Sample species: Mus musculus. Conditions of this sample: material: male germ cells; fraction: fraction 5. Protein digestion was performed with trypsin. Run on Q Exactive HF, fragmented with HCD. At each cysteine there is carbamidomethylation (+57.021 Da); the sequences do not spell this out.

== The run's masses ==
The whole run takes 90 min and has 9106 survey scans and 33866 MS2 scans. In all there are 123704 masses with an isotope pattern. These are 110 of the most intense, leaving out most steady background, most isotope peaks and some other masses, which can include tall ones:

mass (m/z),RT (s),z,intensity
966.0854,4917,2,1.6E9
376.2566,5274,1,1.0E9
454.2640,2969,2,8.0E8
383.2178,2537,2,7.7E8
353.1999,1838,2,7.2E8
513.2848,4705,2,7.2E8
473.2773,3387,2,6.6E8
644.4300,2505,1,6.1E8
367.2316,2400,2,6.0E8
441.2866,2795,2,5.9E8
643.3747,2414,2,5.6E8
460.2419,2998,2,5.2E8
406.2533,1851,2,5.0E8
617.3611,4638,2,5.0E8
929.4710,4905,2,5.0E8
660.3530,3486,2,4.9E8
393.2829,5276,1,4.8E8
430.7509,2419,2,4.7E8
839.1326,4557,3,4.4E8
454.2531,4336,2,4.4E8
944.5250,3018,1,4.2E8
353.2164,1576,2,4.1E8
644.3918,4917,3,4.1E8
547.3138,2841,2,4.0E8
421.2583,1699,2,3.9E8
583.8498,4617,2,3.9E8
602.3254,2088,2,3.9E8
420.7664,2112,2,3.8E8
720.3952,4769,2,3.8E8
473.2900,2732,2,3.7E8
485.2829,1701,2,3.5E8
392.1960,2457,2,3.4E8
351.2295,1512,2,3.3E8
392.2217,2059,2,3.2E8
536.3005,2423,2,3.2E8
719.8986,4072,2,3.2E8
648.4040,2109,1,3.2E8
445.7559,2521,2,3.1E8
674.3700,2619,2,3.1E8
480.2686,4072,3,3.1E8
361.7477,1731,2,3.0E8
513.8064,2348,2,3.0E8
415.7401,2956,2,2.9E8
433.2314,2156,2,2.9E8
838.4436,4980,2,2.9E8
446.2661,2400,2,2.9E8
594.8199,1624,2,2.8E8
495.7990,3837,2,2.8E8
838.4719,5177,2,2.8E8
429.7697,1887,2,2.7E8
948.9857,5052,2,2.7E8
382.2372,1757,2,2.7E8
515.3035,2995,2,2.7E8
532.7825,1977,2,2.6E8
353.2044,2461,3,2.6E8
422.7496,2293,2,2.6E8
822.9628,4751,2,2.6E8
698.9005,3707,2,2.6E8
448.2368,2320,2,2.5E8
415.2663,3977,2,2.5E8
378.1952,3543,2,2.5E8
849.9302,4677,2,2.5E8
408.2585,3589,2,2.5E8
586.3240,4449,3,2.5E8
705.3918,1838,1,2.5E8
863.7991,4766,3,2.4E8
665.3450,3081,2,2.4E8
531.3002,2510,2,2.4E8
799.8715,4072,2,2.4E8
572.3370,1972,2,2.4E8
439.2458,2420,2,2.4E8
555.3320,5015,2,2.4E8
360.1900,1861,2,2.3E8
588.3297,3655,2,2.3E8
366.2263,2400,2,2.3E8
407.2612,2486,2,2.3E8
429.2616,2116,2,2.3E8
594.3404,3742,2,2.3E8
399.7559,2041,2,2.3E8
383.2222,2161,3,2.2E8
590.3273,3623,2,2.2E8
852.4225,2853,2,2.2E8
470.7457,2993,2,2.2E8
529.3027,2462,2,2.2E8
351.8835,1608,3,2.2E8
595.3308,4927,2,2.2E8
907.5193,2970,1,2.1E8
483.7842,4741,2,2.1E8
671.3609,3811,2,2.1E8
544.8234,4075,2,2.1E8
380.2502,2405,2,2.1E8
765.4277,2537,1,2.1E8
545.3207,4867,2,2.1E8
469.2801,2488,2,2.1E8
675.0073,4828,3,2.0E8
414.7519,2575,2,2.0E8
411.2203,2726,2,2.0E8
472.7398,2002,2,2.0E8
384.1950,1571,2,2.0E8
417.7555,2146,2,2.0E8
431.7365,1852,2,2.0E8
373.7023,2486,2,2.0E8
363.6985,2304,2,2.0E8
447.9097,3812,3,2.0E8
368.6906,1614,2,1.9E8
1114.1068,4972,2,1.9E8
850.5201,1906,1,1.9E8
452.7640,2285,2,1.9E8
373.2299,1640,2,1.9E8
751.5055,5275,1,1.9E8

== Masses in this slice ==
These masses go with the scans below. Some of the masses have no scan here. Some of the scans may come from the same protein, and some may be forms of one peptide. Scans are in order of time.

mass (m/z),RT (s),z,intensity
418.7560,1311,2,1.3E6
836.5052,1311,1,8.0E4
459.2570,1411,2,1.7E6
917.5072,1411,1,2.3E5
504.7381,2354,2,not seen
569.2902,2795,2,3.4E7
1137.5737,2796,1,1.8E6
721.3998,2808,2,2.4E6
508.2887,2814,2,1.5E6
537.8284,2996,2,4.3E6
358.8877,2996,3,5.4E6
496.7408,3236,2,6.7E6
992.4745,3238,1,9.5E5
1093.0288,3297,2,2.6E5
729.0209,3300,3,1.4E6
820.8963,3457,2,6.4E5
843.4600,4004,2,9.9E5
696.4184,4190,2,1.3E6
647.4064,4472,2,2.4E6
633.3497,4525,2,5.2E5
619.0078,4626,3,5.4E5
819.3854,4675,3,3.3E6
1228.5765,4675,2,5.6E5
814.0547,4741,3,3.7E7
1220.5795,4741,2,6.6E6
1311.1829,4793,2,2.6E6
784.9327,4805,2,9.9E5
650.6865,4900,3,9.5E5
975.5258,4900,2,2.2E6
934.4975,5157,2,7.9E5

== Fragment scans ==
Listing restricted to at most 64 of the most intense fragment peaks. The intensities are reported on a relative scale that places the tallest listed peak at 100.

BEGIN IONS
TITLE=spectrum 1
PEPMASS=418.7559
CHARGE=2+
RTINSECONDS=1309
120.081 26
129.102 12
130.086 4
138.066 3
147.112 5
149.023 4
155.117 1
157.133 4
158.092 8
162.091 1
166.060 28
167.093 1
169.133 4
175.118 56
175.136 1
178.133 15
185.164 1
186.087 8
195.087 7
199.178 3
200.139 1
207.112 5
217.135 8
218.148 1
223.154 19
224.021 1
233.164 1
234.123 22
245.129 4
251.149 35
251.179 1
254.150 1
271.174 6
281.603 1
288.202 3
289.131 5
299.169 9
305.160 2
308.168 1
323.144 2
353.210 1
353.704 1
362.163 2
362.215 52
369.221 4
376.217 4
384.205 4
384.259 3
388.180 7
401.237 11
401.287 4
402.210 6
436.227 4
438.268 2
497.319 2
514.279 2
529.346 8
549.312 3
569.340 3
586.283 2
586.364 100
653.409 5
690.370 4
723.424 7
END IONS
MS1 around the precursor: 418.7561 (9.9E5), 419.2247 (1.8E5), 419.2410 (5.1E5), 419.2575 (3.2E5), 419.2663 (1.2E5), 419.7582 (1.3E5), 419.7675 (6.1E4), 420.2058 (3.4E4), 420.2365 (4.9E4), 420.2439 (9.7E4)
Sequence: LHGQLLR
Confidence: 99%
Alternative assignments: nothing close
From: Golgi integral membrane protein 4 (Golim4, Q8BXA1)
Marked peaks: {"y1-NH3": 158.092, "internal HG-CO": 167.093, "y1": 175.118, "internal GQ": 186.087, "internal HG": 195.087, "a2": 223.154, "b2": 251.149, "y2-NH3": 271.174, "y2": 288.202, "internal GQL": 299.169, "b3": 308.168, "internal HGQ": 323.144, "y6-NH3²⁺": 353.704, "y6²⁺": 362.215, "y3-NH3": 384.259, "y3": 401.287, "b4": 436.227, "y4": 529.346, "b5": 549.312, "y5-NH3": 569.340, "y5": 586.364, "y6": 723.424}

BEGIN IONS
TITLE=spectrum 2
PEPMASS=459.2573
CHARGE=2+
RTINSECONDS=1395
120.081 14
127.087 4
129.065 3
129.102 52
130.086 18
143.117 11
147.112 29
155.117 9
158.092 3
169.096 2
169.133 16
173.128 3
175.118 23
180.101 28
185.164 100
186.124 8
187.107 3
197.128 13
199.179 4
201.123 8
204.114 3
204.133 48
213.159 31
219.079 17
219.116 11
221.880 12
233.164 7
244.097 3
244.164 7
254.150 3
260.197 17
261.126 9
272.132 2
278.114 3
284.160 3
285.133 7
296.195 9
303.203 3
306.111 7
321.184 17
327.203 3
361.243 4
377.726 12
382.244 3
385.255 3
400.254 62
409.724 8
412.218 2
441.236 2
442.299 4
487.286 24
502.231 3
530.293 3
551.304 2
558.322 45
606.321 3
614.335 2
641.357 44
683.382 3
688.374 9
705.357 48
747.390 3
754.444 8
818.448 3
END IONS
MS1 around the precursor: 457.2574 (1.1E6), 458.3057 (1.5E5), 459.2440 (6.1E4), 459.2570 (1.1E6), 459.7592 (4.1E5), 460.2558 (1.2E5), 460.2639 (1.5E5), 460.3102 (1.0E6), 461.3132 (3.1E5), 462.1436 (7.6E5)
Sequence: VLM[Oxidation]ASPVGK
Confidence: 99%
Alternative assignments: nothing close
From: Importin-4 (Ipo4, Q8VI75)
Marked peaks: {"y1-H2O": 129.102, "y1-NH3": 130.086, "y1": 147.112, "internal PV-CO": 169.133, "a2": 185.164, "y2-H2O": 186.124, "y2-NH3": 187.107, "internal PV": 197.128, "y2": 204.133, "b2": 213.159, "internal M[Oxidation]A": 219.079, "internal PVG": 254.150, "internal LM[Oxidation]": 261.126, "internal SPV": 284.160, "b3-CH4SO": 296.195, "y3": 303.203, "internal M[Oxidation]AS": 306.111, "y8-CH4SO²⁺": 377.726, "y4-H2O": 382.244, "y4": 400.254, "y8²⁺": 409.724, "y5": 487.286, "y6": 558.322, "y7-CH4SO": 641.357, "y7": 705.357, "y8-CH4SO": 754.444, "y8": 818.448}

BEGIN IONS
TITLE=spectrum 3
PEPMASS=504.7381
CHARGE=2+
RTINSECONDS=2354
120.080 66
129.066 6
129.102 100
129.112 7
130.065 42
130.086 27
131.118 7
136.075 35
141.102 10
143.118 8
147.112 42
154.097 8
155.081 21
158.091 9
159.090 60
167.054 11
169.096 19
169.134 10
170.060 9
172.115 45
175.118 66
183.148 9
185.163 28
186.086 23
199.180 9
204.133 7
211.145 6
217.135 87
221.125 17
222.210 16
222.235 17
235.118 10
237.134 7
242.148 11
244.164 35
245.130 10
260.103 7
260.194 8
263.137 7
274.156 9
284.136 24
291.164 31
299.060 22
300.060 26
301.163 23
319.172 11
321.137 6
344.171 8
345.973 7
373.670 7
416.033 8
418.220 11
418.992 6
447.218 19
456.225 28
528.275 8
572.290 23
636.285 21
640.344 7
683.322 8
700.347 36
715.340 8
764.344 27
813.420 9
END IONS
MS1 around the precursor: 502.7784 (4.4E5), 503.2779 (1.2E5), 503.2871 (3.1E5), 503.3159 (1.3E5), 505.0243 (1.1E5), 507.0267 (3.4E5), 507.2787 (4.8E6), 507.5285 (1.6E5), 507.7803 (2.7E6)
Sequence: MLQAM[Oxidation]GWR
Confidence: 95%
Alternative assignments: nothing close
From: RNA-binding protein 5 (Rbm5, Q91YE7)
Marked peaks: {"immonium R": 129.112, "y1-NH3": 158.091, "immonium W": 159.090, "y1": 175.118, "a2": 217.135, "b2": 245.130, "y2-NH3": 344.171, "y3": 418.220, "y5-CH4SO": 572.290, "y5": 636.285, "y6-CH4SO": 700.347, "y6": 764.344}

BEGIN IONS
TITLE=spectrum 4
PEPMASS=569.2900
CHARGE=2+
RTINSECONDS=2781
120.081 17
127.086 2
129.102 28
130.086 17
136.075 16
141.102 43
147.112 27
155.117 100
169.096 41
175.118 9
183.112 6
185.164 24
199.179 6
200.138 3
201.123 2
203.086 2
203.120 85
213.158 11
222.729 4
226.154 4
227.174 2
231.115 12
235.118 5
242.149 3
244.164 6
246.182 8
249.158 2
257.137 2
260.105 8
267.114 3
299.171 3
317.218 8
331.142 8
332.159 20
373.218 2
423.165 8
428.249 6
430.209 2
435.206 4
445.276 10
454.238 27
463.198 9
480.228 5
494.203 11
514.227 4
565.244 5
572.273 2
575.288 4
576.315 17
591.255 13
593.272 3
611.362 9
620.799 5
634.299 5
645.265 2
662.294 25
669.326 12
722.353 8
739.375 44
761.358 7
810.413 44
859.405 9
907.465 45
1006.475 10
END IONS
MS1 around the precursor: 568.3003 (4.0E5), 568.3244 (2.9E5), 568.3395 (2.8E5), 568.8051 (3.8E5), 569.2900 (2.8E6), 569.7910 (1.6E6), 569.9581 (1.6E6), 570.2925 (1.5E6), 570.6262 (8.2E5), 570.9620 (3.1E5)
Sequence: VMPAYMQAVK
Confidence: 99%
Alternative assignments: nothing close
From: Importin-4 (Ipo4, Q8VI75)
Marked peaks: {"y1-H2O": 129.102, "y1-NH3": 130.086, "immonium Y": 136.075, "internal PA-CO": 141.102, "y1": 147.112, "internal PA": 169.096, "a2": 203.120, "b2": 231.115, "y2": 246.182, "internal MQ": 260.105, "internal QAV": 299.171, "y3": 317.218, "internal MQA": 331.142, "internal PAY": 332.159, "internal YMQ": 423.165, "y4-NH3": 428.249, "internal MQAV": 430.209, "y4": 445.276, "y8²⁺": 454.238, "internal MPAY": 463.198, "internal AYMQ": 494.203, "y5": 576.315, "internal PAYMQ": 591.255, "internal PAYMQA": 662.294, "y6-NH3": 722.353, "y6": 739.375, "y7": 810.413, "y8": 907.465}

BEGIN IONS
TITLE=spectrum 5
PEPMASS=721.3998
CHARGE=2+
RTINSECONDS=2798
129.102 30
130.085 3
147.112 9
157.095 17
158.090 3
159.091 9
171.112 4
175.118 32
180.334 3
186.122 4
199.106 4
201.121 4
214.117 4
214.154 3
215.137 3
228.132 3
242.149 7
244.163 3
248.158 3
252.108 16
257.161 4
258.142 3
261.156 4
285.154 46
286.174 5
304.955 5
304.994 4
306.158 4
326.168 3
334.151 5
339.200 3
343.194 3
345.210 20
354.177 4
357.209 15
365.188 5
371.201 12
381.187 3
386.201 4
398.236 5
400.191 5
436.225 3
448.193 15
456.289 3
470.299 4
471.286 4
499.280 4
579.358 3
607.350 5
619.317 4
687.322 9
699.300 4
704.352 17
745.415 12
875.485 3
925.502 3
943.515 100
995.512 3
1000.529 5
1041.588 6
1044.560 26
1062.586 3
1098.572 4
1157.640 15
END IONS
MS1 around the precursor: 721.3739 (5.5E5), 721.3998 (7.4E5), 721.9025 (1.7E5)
Sequence: GVQLTPTPTSVVSR
Confidence: 90%
Alternative assignments: nothing close
From: Predicted gene, 61617 (Gm61617, A0ABA7IXC7)
Marked peaks: {"a2": 129.102, "b2": 157.095, "y1-NH3": 158.090, "internal TP-CO": 171.112, "y1": 175.118, "internal TP": 199.106, "internal QL-CO": 214.154, "internal LT": 215.137, "internal VQ": 228.132, "internal QL": 242.149, "a3": 257.161, "b3": 285.154, "internal SVV": 286.174, "internal QLT": 343.194, "b4": 398.236, "a5": 471.286, "b5": 499.280, "y7": 745.415, "y9-H2O": 925.502, "y9": 943.515, "y10": 1044.560, "y11": 1157.640}

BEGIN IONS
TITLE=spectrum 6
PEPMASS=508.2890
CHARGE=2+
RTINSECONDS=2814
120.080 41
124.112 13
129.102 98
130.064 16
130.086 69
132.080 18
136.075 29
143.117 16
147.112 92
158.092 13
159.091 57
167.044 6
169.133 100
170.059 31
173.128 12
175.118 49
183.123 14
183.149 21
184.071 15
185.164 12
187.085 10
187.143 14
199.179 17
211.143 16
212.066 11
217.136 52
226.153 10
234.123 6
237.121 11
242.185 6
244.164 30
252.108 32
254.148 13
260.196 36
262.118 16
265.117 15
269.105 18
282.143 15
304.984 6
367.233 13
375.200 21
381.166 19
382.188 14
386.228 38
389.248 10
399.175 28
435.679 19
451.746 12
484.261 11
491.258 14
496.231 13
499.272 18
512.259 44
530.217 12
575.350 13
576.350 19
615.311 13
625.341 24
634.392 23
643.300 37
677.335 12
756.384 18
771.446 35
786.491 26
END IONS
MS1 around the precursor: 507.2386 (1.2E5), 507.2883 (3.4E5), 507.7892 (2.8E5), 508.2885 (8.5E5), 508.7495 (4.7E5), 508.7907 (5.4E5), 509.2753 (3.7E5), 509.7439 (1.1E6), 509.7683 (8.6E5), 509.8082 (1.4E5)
Sequence: LMHNFILK
Confidence: 99%
Alternative assignments: nothing close
From: Dynein light chain roadblock-type 1 (Dynlrb1, P62627)
Marked peaks: {"immonium F": 120.080, "y1-H2O": 129.102, "y1-NH3": 130.086, "y1": 147.112, "a2": 217.136, "y2-H2O": 242.185, "y2": 260.196, "internal NFI": 375.200, "b3": 382.188, "y6²⁺": 386.228, "internal HNF": 399.175, "y7²⁺": 451.746, "b4": 496.231, "internal HNFI": 512.259, "internal MHNF": 530.217, "y5": 634.392, "b5": 643.300, "b6": 756.384, "y6": 771.446}

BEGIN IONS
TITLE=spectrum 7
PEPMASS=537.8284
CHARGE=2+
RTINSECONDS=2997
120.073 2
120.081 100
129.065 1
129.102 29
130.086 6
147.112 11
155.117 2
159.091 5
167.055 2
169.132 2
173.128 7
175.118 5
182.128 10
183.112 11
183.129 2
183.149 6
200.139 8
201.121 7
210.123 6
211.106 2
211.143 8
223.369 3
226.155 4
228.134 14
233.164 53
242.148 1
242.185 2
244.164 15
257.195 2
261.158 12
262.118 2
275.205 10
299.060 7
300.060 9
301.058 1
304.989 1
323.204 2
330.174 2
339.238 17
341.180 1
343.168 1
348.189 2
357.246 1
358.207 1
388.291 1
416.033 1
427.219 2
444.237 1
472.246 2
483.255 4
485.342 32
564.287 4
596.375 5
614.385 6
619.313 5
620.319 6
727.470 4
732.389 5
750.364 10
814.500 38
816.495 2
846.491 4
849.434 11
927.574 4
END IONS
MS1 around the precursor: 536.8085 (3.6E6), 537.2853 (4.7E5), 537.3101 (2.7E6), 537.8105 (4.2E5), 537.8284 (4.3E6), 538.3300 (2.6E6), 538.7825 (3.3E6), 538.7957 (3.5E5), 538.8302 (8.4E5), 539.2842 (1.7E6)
Sequence: FLSLEPLKK
Confidence: 99%
Alternative assignments: nothing close
From: G1/S-specific cyclin-D1 (Ccnd1, P25322)
Marked peaks: {"immonium F": 120.081, "y1-H2O": 129.102, "y1-NH3": 130.086, "y1": 147.112, "internal LS-CO": 173.128, "internal LS-H2O": 183.112, "internal PL-CO": 183.149, "internal LS": 201.121, "internal PL": 211.143, "a2": 233.164, "internal LK": 242.185, "y2-H2O": 257.195, "b2": 261.158, "y2": 275.205, "internal PLK": 339.238, "b3": 348.189, "y3": 388.291, "internal SLEP": 427.219, "y4": 485.342, "y5-H2O": 596.375, "y5": 614.385, "y6": 727.470, "y7": 814.500, "y8": 927.574}

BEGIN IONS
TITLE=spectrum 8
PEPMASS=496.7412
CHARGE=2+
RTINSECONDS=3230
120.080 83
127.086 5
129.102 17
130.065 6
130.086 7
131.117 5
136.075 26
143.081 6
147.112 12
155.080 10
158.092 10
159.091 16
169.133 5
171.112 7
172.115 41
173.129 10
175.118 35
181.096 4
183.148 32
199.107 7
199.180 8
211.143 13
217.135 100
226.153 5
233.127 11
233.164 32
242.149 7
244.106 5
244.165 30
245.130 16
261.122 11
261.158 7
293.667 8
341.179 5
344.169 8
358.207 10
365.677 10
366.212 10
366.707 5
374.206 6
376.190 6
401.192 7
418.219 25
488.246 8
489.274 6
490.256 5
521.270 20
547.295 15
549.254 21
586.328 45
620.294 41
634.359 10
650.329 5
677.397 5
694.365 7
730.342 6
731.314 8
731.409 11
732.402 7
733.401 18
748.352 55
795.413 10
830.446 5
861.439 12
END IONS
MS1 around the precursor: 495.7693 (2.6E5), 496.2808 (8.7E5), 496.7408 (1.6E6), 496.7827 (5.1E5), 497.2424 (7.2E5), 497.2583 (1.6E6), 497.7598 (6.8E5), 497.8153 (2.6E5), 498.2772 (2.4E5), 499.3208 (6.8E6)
Compared with scan 3, this peptide measures about 15.99 Da lighter. Shared peaks include that scan's b2, y1 and y3. Shifted by that mass: scan 3's y5 to 620.294, y6 to 748.352.
Sequence: MLQAMGWR
Confidence: 99%
Alternative assignments: nothing close
From: RNA-binding protein 5 (Rbm5, Q91YE7)
Marked peaks: {"y1-NH3": 158.092, "immonium W": 159.091, "y1": 175.118, "a2": 217.135, "b2": 245.130, "y2-NH3": 344.169, "y3-NH3": 401.192, "y3": 418.219, "y4": 549.254, "y5": 620.294, "y6": 748.352, "y7": 861.439}

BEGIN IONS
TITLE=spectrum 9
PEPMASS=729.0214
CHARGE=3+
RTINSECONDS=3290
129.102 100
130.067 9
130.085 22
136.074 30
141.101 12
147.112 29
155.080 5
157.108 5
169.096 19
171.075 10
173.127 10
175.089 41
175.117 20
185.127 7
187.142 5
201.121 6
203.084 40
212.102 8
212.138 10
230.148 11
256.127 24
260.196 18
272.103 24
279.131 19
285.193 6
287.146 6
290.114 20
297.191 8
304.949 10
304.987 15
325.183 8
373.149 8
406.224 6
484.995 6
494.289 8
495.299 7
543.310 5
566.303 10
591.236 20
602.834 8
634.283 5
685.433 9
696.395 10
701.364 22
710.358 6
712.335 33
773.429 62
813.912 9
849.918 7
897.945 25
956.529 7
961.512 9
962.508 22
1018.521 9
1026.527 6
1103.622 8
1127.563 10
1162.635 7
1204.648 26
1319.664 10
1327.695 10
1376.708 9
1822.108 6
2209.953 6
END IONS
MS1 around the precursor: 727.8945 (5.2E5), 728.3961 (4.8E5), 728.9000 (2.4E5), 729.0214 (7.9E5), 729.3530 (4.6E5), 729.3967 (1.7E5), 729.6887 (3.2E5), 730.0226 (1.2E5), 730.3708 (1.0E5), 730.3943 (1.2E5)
Sequence: MASTPASYGN[Deamidated]TTTKPMGLLSR
Confidence: 90%
Alternative assignments: nothing close
From: Sec1 family domain-containing protein 1 (Scfd1, Q8BRF7)
Marked peaks: {"immonium Y": 136.074, "y1-H2O": 157.108, "a2": 175.089, "y1": 175.117, "b2": 203.084, "internal PAS": 256.127, "b3-H2O": 272.103, "b3": 290.114, "b4-H2O": 373.149, "y10-H2O²⁺": 543.310, "internal PASYGN[Deamidated]": 591.236, "y11²⁺": 602.834, "y7": 773.429, "y15²⁺": 813.912, "y17²⁺": 897.945, "y10": 1103.622, "y11": 1204.648, "y12": 1319.664, "y13": 1376.708}

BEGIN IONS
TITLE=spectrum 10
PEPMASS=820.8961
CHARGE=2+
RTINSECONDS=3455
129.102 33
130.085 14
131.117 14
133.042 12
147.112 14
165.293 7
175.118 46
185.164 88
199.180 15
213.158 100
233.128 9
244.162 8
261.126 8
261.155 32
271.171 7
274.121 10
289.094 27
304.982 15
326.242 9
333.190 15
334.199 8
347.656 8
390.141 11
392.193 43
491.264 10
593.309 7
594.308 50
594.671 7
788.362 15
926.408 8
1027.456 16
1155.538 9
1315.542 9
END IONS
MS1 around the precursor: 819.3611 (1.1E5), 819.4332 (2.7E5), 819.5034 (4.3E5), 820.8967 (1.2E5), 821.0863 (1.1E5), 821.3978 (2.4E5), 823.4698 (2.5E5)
Sequence: VILCQTCQFVMNK
Confidence: 99%
Alternative assignments: nothing close
From: Prosaposin (Psap, Q61207)
Marked peaks: {"y1-H2O": 129.102, "y1-NH3": 130.085, "immonium C(cam)": 133.042, "y1": 147.112, "a2": 185.164, "b2": 213.158, "y2": 261.155, "internal LC": 274.121, "internal CQ": 289.094, "b3": 326.242, "internal CQT": 390.141, "y3": 392.193, "y4": 491.264, "y7": 926.408, "y8": 1027.456, "y9": 1155.538, "y10": 1315.542}

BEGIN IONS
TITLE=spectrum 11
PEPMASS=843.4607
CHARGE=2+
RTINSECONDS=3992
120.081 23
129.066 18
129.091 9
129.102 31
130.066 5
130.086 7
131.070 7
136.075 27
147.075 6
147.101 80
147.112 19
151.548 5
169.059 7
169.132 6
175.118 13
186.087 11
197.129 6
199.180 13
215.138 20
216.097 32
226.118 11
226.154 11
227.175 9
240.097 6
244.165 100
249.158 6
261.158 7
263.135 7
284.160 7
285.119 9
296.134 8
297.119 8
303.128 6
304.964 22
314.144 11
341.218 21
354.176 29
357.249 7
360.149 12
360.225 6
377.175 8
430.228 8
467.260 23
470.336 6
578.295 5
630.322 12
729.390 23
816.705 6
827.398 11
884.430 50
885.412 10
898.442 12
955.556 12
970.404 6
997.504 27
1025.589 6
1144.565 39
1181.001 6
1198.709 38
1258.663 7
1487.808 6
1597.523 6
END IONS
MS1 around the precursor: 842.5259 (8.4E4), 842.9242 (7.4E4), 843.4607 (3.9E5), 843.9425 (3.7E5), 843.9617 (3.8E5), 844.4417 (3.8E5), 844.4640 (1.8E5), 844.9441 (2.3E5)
Sequence: SSQGQPQQIYVLIPK
Confidence: 99%
Alternative assignments: nothing close
From: Predicted gene, 61617 (Gm61617, A0ABA7IXC7)
Marked peaks: {"y1-H2O": 129.102, "y1-NH3": 130.086, "immonium Y": 136.075, "a2": 147.075, "y1": 147.112, "y2-H2O": 226.154, "y2": 244.165, "b3-H2O": 285.119, "b3": 303.128, "internal QGQ": 314.144, "internal QPQ": 354.176, "y3": 357.249, "b4": 360.149, "internal PQQI": 467.260, "y4": 470.336, "internal PQQIY": 630.322, "internal PQQIYV": 729.390, "y10": 1198.709}

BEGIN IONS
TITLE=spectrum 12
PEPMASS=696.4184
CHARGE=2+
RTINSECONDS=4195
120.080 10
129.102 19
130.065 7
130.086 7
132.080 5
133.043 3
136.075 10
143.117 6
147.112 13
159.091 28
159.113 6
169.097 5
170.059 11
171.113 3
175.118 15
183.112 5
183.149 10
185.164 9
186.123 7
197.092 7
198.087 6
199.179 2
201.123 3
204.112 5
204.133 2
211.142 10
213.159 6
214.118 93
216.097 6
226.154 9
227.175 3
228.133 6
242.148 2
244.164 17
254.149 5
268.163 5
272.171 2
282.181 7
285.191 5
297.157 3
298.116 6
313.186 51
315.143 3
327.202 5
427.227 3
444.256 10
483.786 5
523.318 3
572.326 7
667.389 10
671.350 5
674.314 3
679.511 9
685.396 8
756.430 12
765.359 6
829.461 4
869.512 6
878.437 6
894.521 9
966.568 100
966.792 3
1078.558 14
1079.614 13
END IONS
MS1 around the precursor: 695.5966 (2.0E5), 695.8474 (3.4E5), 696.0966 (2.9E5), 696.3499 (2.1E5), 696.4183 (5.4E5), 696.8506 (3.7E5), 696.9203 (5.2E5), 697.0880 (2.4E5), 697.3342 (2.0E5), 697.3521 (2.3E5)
Sequence: VNVLPLALQPTAR
Confidence: 99%
Alternative assignments: nothing close
From: Predicted gene, 61617 (Gm61617, A0ABA7IXC7)
Marked peaks: {"y1": 175.118, "internal LP-CO": 183.149, "internal VL-CO": 185.164, "a2": 186.123, "b2-NH3": 197.092, "internal LP": 211.142, "internal VL": 213.159, "b2": 214.118, "internal LQ": 242.148, "internal PLA": 282.181, "a3": 285.191, "b3": 313.186, "internal NVL": 327.202, "y4-NH3": 427.227, "y4": 444.256, "y9²⁺": 483.786, "b5": 523.318, "y6-H2O": 667.389, "y6": 685.396, "y7": 756.430, "y8": 869.512, "y9": 966.568}

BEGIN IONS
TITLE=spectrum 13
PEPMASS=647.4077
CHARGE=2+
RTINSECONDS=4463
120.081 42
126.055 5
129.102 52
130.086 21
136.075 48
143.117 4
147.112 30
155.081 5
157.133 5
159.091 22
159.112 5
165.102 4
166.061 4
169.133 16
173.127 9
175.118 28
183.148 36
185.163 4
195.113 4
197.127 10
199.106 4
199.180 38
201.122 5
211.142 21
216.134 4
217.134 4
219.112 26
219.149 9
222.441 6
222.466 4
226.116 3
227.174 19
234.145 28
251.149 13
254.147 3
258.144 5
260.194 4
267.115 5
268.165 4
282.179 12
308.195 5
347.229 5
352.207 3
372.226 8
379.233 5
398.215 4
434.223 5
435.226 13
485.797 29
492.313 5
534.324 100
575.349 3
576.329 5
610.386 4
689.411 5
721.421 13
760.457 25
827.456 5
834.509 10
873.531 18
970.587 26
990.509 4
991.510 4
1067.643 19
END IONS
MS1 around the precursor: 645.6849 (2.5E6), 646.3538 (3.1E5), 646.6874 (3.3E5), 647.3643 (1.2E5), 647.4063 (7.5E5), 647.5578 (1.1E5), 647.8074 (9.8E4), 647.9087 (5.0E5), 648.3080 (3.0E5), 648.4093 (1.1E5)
Sequence: ILPPLALTQISK
Confidence: 99%
Alternative assignments: nothing close
From: Predicted gene, 61617 (Gm61617, A0ABA7IXC7)
Marked peaks: {"y1-H2O": 129.102, "y1-NH3": 130.086, "y1": 147.112, "internal IS-CO": 173.127, "internal LP-CO": 183.148, "internal PP": 195.113, "a2": 199.180, "internal IS": 201.122, "internal LP": 211.142, "y2-H2O": 216.134, "b2": 227.174, "y2": 234.145, "internal PLA": 282.179, "internal LPP": 308.195, "y3": 347.229, "y7-NH3²⁺": 372.226, "internal PPLA": 379.233, "y9²⁺": 485.797, "internal PPLAL": 492.313, "y10²⁺": 534.324, "y5": 576.329, "y6": 689.411, "y7": 760.457, "y8": 873.531, "y9": 970.587, "y10": 1067.643}

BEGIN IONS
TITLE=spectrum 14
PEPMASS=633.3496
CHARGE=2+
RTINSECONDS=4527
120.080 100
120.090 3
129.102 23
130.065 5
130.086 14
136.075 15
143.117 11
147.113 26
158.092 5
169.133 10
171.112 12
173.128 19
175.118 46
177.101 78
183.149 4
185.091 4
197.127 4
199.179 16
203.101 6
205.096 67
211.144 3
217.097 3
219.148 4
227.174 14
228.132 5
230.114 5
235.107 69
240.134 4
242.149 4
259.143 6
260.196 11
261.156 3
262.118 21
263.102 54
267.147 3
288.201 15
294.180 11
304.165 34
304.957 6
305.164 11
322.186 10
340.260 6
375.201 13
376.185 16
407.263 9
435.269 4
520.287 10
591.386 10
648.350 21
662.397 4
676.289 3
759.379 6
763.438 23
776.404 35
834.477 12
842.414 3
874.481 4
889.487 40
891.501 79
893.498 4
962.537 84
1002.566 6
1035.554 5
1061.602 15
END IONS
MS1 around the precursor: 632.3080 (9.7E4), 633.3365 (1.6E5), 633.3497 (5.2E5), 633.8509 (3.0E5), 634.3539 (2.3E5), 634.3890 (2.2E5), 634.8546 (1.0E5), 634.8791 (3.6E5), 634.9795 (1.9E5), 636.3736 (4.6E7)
Sequence: GFVAGATNILFR
Confidence: 99%
Alternative assignments: nothing close
From: Late secretory pathway protein AVL9 homolog (Avl9, Q80U56)
Marked peaks: {"immonium F": 120.080, "internal VA-CO": 143.117, "y1-NH3": 158.092, "internal VA": 171.112, "y1": 175.118, "a2": 177.101, "internal IL-CO": 199.179, "b2": 205.096, "internal IL": 227.174, "internal NI": 228.132, "internal GAT": 230.114, "internal LF": 261.156, "b3": 304.165, "y2": 322.186, "b4": 375.201, "y3": 435.269, "y5": 662.397, "y6": 763.438, "y7": 834.477, "y8-NH3": 874.481, "y8": 891.501, "y9": 962.537, "y10": 1061.602}

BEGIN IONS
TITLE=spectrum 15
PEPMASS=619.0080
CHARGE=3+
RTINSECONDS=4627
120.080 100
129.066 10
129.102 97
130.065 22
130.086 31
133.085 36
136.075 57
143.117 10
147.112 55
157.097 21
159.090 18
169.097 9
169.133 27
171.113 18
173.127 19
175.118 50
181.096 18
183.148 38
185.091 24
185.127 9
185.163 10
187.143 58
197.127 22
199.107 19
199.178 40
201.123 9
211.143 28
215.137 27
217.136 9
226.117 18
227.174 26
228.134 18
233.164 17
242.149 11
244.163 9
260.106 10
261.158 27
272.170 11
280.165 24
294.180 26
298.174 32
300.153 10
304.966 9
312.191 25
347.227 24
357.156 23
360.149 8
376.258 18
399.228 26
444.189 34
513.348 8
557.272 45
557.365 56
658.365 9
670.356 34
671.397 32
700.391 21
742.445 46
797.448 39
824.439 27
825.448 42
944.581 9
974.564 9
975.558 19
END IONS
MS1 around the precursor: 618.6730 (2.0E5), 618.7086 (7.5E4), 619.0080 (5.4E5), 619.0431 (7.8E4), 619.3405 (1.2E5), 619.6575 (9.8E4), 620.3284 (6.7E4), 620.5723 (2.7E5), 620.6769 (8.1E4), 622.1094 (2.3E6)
Sequence: SPMQIIINNTANPLTVK at M+1
Confidence: 99%
Alternative assignments: nothing close
From: Predicted gene, 61617 (Gm61617, A0ABA7IXC7)
Marked peaks: {"y1-H2O": 129.102, "y1-NH3": 130.086, "y1": 147.112, "a2": 157.097, "b2": 185.091, "internal PLT-H2O": 294.180, "internal PLT": 312.191, "y3": 347.227, "internal PMQ": 357.156, "b4": 444.189, "b5": 557.272, "y5": 557.365, "b6": 670.356, "y7": 742.445}

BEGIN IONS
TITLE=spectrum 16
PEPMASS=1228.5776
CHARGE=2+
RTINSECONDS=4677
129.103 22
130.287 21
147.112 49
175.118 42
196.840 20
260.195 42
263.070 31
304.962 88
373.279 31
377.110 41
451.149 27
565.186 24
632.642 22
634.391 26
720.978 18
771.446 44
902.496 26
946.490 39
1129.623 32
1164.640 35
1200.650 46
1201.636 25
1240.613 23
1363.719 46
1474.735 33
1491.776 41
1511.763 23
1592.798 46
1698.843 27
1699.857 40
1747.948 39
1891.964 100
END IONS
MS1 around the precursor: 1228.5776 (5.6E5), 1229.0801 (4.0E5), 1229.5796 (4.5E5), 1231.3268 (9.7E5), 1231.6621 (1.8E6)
Relative to scan 6, this peptide measures about 1440.58 Da heavier. Recurring here: that scan's y1, y2, y5 and y6.
Sequence: STM[Oxidation]DNPTTTQYANLMHNFILK
Confidence: 99%
Alternative assignments: nothing close
From: Dynein light chain roadblock-type 1 (Dynlrb1, P62627)
Marked peaks: {"y1-H2O": 129.103, "y1": 147.112, "y2": 260.195, "internal M[Oxidation]D": 263.070, "y3": 373.279, "internal M[Oxidation]DN": 377.110, "b4": 451.149, "b5": 565.186, "y5": 634.391, "y6": 771.446, "y7": 902.496, "y16²⁺": 946.490, "y9": 1129.623, "y10": 1200.650, "y11": 1363.719, "y12-NH3": 1474.735, "y12": 1491.776, "y13": 1592.798, "y16": 1891.964}

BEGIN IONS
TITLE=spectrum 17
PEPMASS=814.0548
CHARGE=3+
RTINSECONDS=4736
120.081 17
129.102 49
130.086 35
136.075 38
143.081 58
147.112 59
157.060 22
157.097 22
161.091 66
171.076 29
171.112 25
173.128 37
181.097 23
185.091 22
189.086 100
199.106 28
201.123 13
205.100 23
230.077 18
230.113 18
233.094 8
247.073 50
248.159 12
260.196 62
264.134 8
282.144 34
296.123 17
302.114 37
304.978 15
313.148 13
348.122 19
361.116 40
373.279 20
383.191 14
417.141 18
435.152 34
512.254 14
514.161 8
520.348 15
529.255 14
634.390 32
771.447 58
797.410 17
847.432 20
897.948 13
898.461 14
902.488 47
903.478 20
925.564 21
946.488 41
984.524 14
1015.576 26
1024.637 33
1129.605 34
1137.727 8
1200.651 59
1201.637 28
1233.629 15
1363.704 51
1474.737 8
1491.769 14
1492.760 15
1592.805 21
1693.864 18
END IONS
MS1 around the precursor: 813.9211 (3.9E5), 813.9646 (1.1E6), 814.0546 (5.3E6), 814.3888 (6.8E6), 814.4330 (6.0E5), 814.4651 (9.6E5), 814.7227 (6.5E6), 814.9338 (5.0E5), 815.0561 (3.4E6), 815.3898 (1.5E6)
Against scan 16, the neutral mass is about 16.00 Da lighter. The peaks in common include scan 16's y6, y7, y9, y10, y11, y12, y13 and y16²⁺. Shifted by that mass: scan 16's b4 to 435.152.
Sequence: STMDNPTTTQYANLMHNFILK
Confidence: 99%
Alternative assignments: nothing close
From: Dynein light chain roadblock-type 1 (Dynlrb1, P62627)
Marked peaks: {"immonium F": 120.081, "y1-H2O": 129.102, "y1-NH3": 130.086, "immonium Y": 136.075, "y1": 147.112, "a2": 161.091, "b2-H2O": 171.076, "internal PT-CO": 171.112, "internal PT-H2O": 181.097, "b2": 189.086, "internal PT": 199.106, "internal TM-CO": 205.100, "internal DN": 230.077, "internal TQ": 230.113, "internal TM": 233.094, "internal MD": 247.073, "y2": 260.196, "b3-H2O": 302.114, "internal NPT": 313.148, "internal TMD": 348.122, "internal MDN": 361.116, "y3": 373.279, "b4-H2O": 417.141, "b4": 435.152, "y4": 520.348, "internal PTTTQ": 529.255, "y5": 634.390, "y6": 771.447, "y14²⁺": 847.432, "y7": 902.488, "y16²⁺": 946.488, "y8": 1015.576, "y9": 1129.605, "y10": 1200.651, "y11": 1363.704, "y12-NH3": 1474.737, "y12": 1491.769, "y12 isotope": 1492.760, "y13": 1592.805, "y14": 1693.864}

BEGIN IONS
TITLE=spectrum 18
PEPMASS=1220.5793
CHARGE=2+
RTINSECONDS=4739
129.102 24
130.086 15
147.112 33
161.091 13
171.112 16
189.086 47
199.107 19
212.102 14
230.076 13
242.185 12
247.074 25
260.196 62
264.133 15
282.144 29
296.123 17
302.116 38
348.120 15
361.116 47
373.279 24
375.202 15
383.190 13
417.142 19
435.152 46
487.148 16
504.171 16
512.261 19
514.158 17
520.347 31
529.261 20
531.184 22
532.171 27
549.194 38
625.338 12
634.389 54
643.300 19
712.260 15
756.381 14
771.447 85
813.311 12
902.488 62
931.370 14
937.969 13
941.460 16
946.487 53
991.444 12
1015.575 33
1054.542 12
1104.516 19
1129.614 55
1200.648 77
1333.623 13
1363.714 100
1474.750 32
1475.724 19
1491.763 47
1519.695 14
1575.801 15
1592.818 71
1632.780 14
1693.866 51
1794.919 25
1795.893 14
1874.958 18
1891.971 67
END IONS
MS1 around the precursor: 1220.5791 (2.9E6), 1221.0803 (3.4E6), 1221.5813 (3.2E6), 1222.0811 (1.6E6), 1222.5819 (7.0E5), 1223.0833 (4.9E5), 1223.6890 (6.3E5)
The same neutral mass as scan 17, in a different charge state and at about the same time. Shared peaks include that scan's y8, y9, y10, y11, y12, y13, y14 and y16²⁺.
Sequence: STMDNPTTTQYANLMHNFILK
Confidence: 99%
Alternative assignments: nothing close
From: Dynein light chain roadblock-type 1 (Dynlrb1, P62627)
Marked peaks: {"y1-H2O": 129.102, "y1-NH3": 130.086, "y1": 147.112, "a2": 161.091, "internal PT-CO": 171.112, "b2": 189.086, "internal PT": 199.107, "internal NP": 212.102, "internal DN": 230.076, "y2-H2O": 242.185, "internal MD": 247.074, "y2": 260.196, "b3-H2O": 302.116, "internal TMD": 348.120, "internal MDN": 361.116, "y3": 373.279, "internal NFI": 375.202, "b4-H2O": 417.142, "b4": 435.152, "internal HNFI": 512.261, "y4": 520.347, "internal PTTTQ": 529.261, "b5-H2O": 531.184, "b5-NH3": 532.171, "b5": 549.194, "y5": 634.389, "y6": 771.447, "y7": 902.488, "b9-H2O": 931.370, "y16-NH3²⁺": 937.969, "y16²⁺": 946.487, "y8": 1015.575, "y9": 1129.614, "y10": 1200.648, "y11": 1363.714, "y12-NH3": 1474.750, "y12": 1491.763, "y13-NH3": 1575.801, "y13": 1592.818, "y14": 1693.866, "y15": 1794.919, "y16": 1891.971}

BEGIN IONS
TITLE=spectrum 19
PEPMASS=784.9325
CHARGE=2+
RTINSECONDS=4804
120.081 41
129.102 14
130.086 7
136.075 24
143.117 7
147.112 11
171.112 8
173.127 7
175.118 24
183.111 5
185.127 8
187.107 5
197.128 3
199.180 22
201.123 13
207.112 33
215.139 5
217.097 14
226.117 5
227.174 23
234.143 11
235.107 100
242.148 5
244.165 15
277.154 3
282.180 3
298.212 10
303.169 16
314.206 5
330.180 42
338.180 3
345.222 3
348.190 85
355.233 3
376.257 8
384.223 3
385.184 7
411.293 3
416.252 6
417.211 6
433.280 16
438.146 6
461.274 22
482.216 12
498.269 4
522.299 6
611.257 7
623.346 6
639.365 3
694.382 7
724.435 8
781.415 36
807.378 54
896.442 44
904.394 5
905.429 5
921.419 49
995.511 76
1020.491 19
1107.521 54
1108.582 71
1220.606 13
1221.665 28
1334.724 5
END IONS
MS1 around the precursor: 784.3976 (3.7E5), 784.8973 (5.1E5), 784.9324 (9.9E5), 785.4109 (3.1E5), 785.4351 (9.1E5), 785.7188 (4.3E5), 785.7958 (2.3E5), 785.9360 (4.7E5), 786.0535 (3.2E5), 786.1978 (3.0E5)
Sequence: YALLIVDSATALYR
Confidence: 99%
Alternative assignments: nothing close
From: DNA repair protein RAD51 homolog 1 (Rad51, Q08297)
Marked peaks: {"immonium Y": 136.075, "y1": 175.118, "internal AL": 185.127, "internal LL-CO": 199.180, "a2": 207.112, "b2-H2O": 217.097, "internal LL": 227.174, "b2": 235.107, "internal LY": 277.154, "internal ALL": 298.212, "b3-H2O": 330.180, "y2": 338.180, "b3": 348.190, "internal ALLI": 411.293, "a4": 433.280, "b4": 461.274, "y4": 522.299, "y5": 623.346, "y6": 694.382, "y7": 781.415, "y8": 896.442, "y9": 995.511, "y10": 1108.582, "y11": 1221.665}

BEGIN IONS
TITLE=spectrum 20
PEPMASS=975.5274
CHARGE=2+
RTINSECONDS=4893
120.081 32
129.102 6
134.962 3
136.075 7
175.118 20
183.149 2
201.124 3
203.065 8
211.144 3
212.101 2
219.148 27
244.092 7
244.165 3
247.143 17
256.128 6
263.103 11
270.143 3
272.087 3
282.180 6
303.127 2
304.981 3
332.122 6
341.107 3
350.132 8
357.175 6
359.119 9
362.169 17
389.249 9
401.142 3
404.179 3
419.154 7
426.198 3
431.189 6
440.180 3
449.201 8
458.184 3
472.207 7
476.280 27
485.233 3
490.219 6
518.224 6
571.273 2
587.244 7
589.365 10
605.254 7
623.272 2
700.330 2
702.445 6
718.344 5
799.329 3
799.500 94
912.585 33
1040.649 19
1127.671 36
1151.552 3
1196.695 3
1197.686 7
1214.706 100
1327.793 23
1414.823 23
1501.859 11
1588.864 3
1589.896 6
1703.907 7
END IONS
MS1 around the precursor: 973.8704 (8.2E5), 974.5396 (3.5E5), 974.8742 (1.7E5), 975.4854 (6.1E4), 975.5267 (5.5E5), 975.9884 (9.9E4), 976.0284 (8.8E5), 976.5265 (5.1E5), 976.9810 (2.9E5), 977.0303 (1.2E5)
Sequence: VFDSSSISSQLPLLSTIR
Confidence: 99%
Alternative assignments: nothing close
From: WD repeat-containing protein 76 (Wdr76, A6PWY4)
Marked peaks: {"immonium F": 120.081, "y1": 175.118, "internal LP-CO": 183.149, "internal SI": 201.124, "internal DS": 203.065, "internal LP": 211.144, "a2": 219.148, "b2": 247.143, "internal FD": 263.103, "internal SSQ": 303.127, "internal FDS-H2O": 332.122, "internal FDS": 350.132, "b3": 362.169, "y3": 389.249, "b4-H2O": 431.189, "b4": 449.201, "y4": 476.280, "b5-H2O": 518.224, "y5": 589.365, "b6-H2O": 605.254, "y6": 702.445, "b7-H2O": 718.344, "y7": 799.500, "y8": 912.585, "y9": 1040.649, "y10": 1127.671, "b11": 1151.552, "y11-H2O": 1196.695, "y11-NH3": 1197.686, "y11": 1214.706, "y12": 1327.793, "y13": 1414.823, "y14": 1501.859, "y16": 1703.907}

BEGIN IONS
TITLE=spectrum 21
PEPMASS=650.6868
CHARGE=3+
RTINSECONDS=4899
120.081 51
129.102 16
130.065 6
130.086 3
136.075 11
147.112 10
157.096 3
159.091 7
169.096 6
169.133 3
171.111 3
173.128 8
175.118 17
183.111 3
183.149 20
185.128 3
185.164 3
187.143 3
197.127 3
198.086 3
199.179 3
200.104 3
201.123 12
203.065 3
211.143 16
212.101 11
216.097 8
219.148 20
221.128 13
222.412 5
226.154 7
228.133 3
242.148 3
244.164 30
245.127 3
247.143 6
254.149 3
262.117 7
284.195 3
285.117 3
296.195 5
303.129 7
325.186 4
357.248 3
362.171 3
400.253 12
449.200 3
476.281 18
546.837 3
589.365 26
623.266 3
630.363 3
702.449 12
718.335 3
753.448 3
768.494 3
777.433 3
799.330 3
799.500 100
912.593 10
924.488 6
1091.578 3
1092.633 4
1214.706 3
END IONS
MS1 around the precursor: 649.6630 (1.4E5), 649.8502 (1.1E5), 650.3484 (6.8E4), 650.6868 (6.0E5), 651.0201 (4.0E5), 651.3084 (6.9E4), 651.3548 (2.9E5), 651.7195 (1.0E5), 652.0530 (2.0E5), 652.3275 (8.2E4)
The same neutral mass as scan 20, at another charge and at about the same time. Shared peaks include scan 20's b4, y1, y4, y5, y6, y7, y8 and y11.
Sequence: VFDSSSISSQLPLLSTIR
Confidence: 99%
Alternative assignments: nothing close
From: WD repeat-containing protein 76 (Wdr76, A6PWY4)
Marked peaks: {"immonium F": 120.081, "internal SI-CO": 173.128, "y1": 175.118, "internal SI-H2O": 183.111, "internal LP-CO": 183.149, "internal SQ-H2O": 198.086, "internal SI": 201.123, "internal DS": 203.065, "internal LP": 211.143, "internal SQ": 216.097, "a2": 219.148, "internal QL": 242.148, "b2": 247.143, "internal SSQ-H2O": 285.117, "internal SSQ": 303.129, "b3": 362.171, "y7²⁺": 400.253, "b4": 449.200, "y4": 476.281, "y5": 589.365, "b6": 623.266, "y6": 702.449, "b7-H2O": 718.335, "y7": 799.500, "y8": 912.593, "y11": 1214.706}

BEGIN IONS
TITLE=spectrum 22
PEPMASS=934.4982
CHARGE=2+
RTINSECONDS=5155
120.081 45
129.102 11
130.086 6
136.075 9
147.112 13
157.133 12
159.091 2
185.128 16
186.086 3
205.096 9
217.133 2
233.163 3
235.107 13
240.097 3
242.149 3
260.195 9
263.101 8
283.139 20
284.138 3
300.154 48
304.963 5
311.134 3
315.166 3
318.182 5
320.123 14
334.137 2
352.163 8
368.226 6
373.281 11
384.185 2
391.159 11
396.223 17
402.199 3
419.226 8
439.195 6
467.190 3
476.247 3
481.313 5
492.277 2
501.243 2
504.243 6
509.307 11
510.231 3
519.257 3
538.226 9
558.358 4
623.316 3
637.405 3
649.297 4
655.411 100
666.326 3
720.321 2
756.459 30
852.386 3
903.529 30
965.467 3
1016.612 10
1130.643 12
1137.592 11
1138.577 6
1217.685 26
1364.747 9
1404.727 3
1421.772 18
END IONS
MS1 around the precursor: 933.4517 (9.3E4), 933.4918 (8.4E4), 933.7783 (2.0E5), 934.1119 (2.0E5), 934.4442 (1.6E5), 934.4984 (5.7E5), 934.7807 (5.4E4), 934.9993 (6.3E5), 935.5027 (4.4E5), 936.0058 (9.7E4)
Sequence: IADFGFSNLFTPGQLLK
Confidence: 99%
Alternative assignments: nothing close
From: Serine/threonine-protein kinase SIK3 (Sik3, Q6P4S6)
Marked peaks: {"immonium F": 120.081, "y1-H2O": 129.102, "y1-NH3": 130.086, "y1": 147.112, "a2": 157.133, "b2": 185.128, "internal GQ": 186.086, "internal FG": 205.096, "internal FS": 235.107, "internal QL": 242.149, "y2": 260.195, "internal DF": 263.101, "internal PGQ": 283.139, "b3": 300.154, "internal SNL": 315.166, "internal DFG": 320.123, "internal ADF": 334.137, "internal FGF": 352.163, "y3": 373.281, "internal TPGQ": 384.185, "internal ADFG": 391.159, "internal PGQL": 396.223, "internal FGFS": 439.195, "internal DFGF": 467.190, "a5": 476.247, "b5": 504.243, "internal PGQLL": 509.307, "y5": 558.358, "y6": 655.411, "y7": 756.459, "b8": 852.386, "y8": 903.529, "b9": 965.467, "y9": 1016.612, "y10": 1130.643, "y11": 1217.685, "y12": 1364.747, "y13": 1421.772}

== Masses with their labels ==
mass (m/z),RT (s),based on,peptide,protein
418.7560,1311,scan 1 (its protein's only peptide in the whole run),LHGQLLR,Golim4 (rests on one peptide)
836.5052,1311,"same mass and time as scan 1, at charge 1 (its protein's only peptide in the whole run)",LHGQLLR,Golim4 (rests on one peptide)
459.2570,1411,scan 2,VLM[Oxidation]ASPVGK,Ipo4
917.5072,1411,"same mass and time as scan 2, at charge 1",VLM[Oxidation]ASPVGK,Ipo4
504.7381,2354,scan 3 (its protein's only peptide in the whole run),MLQAM[Oxidation]GWR,Rbm5 (rests on one peptide)
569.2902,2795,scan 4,VMPAYMQAVK,Ipo4
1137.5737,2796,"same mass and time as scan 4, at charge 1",VMPAYMQAVK,Ipo4
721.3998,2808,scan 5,GVQLTPTPTSVVSR,"Predicted gene, 61617 (A0ABA7IXC7)"
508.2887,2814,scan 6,LMHNFILK,Dynlrb1
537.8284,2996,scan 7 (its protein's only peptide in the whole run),FLSLEPLKK,Ccnd1 (rests on one peptide)
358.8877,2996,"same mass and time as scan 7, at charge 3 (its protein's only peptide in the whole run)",FLSLEPLKK,Ccnd1 (rests on one peptide)
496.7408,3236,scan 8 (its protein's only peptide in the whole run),MLQAMGWR,Rbm5 (rests on one peptide)
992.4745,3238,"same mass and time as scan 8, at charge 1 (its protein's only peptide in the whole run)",MLQAMGWR,Rbm5 (rests on one peptide)
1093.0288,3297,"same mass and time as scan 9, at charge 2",MASTPASYGN[Deamidated]TTTKPMGLLSR,Scfd1
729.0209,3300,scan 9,MASTPASYGN[Deamidated]TTTKPMGLLSR,Scfd1
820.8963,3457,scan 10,VILCQTCQFVMNK,Psap
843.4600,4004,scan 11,SSQGQPQQIYVLIPK,"Predicted gene, 61617 (A0ABA7IXC7)"
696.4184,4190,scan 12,VNVLPLALQPTAR,"Predicted gene, 61617 (A0ABA7IXC7)"
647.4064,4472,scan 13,ILPPLALTQISK,"Predicted gene, 61617 (A0ABA7IXC7)"
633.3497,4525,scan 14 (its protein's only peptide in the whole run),GFVAGATNILFR,Avl9 (rests on one peptide)
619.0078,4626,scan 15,SPMQIIINNTANPLTVK at M+1,"Predicted gene, 61617 (A0ABA7IXC7)"
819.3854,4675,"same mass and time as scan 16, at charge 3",STM[Oxidation]DNPTTTQYANLMHNFILK,Dynlrb1
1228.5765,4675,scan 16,STM[Oxidation]DNPTTTQYANLMHNFILK,Dynlrb1
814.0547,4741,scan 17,STMDNPTTTQYANLMHNFILK,Dynlrb1
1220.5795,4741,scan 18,STMDNPTTTQYANLMHNFILK,Dynlrb1
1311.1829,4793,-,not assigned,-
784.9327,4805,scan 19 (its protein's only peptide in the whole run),YALLIVDSATALYR,Rad51 (rests on one peptide)
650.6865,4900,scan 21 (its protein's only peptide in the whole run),VFDSSSISSQLPLLSTIR,Wdr76 (rests on one peptide)
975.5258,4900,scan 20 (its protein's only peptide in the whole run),VFDSSSISSQLPLLSTIR,Wdr76 (rests on one peptide)
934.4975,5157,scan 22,IADFGFSNLFTPGQLLK,Sik3

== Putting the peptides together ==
- Scans 2 and 4: 2 peptides of Importin-4 (Ipo4, Q8VI75). These scans cover residues 753-762 and 969-977 of its 1082 residues.
- Scans 5, 11, 12, 13 and 15: 5 peptides of Predicted gene, 61617 (Gm61617, A0ABA7IXC7). These scans cover residues 568-579, 611-623, 696-712, 727-741 and 794-807 of its 885 residues.
- Scans 6, 16, 17 and 18: 2 peptides of Dynein light chain roadblock-type 1 (Dynlrb1, P62627). These scans cover residues 32-52 of its 96 residues.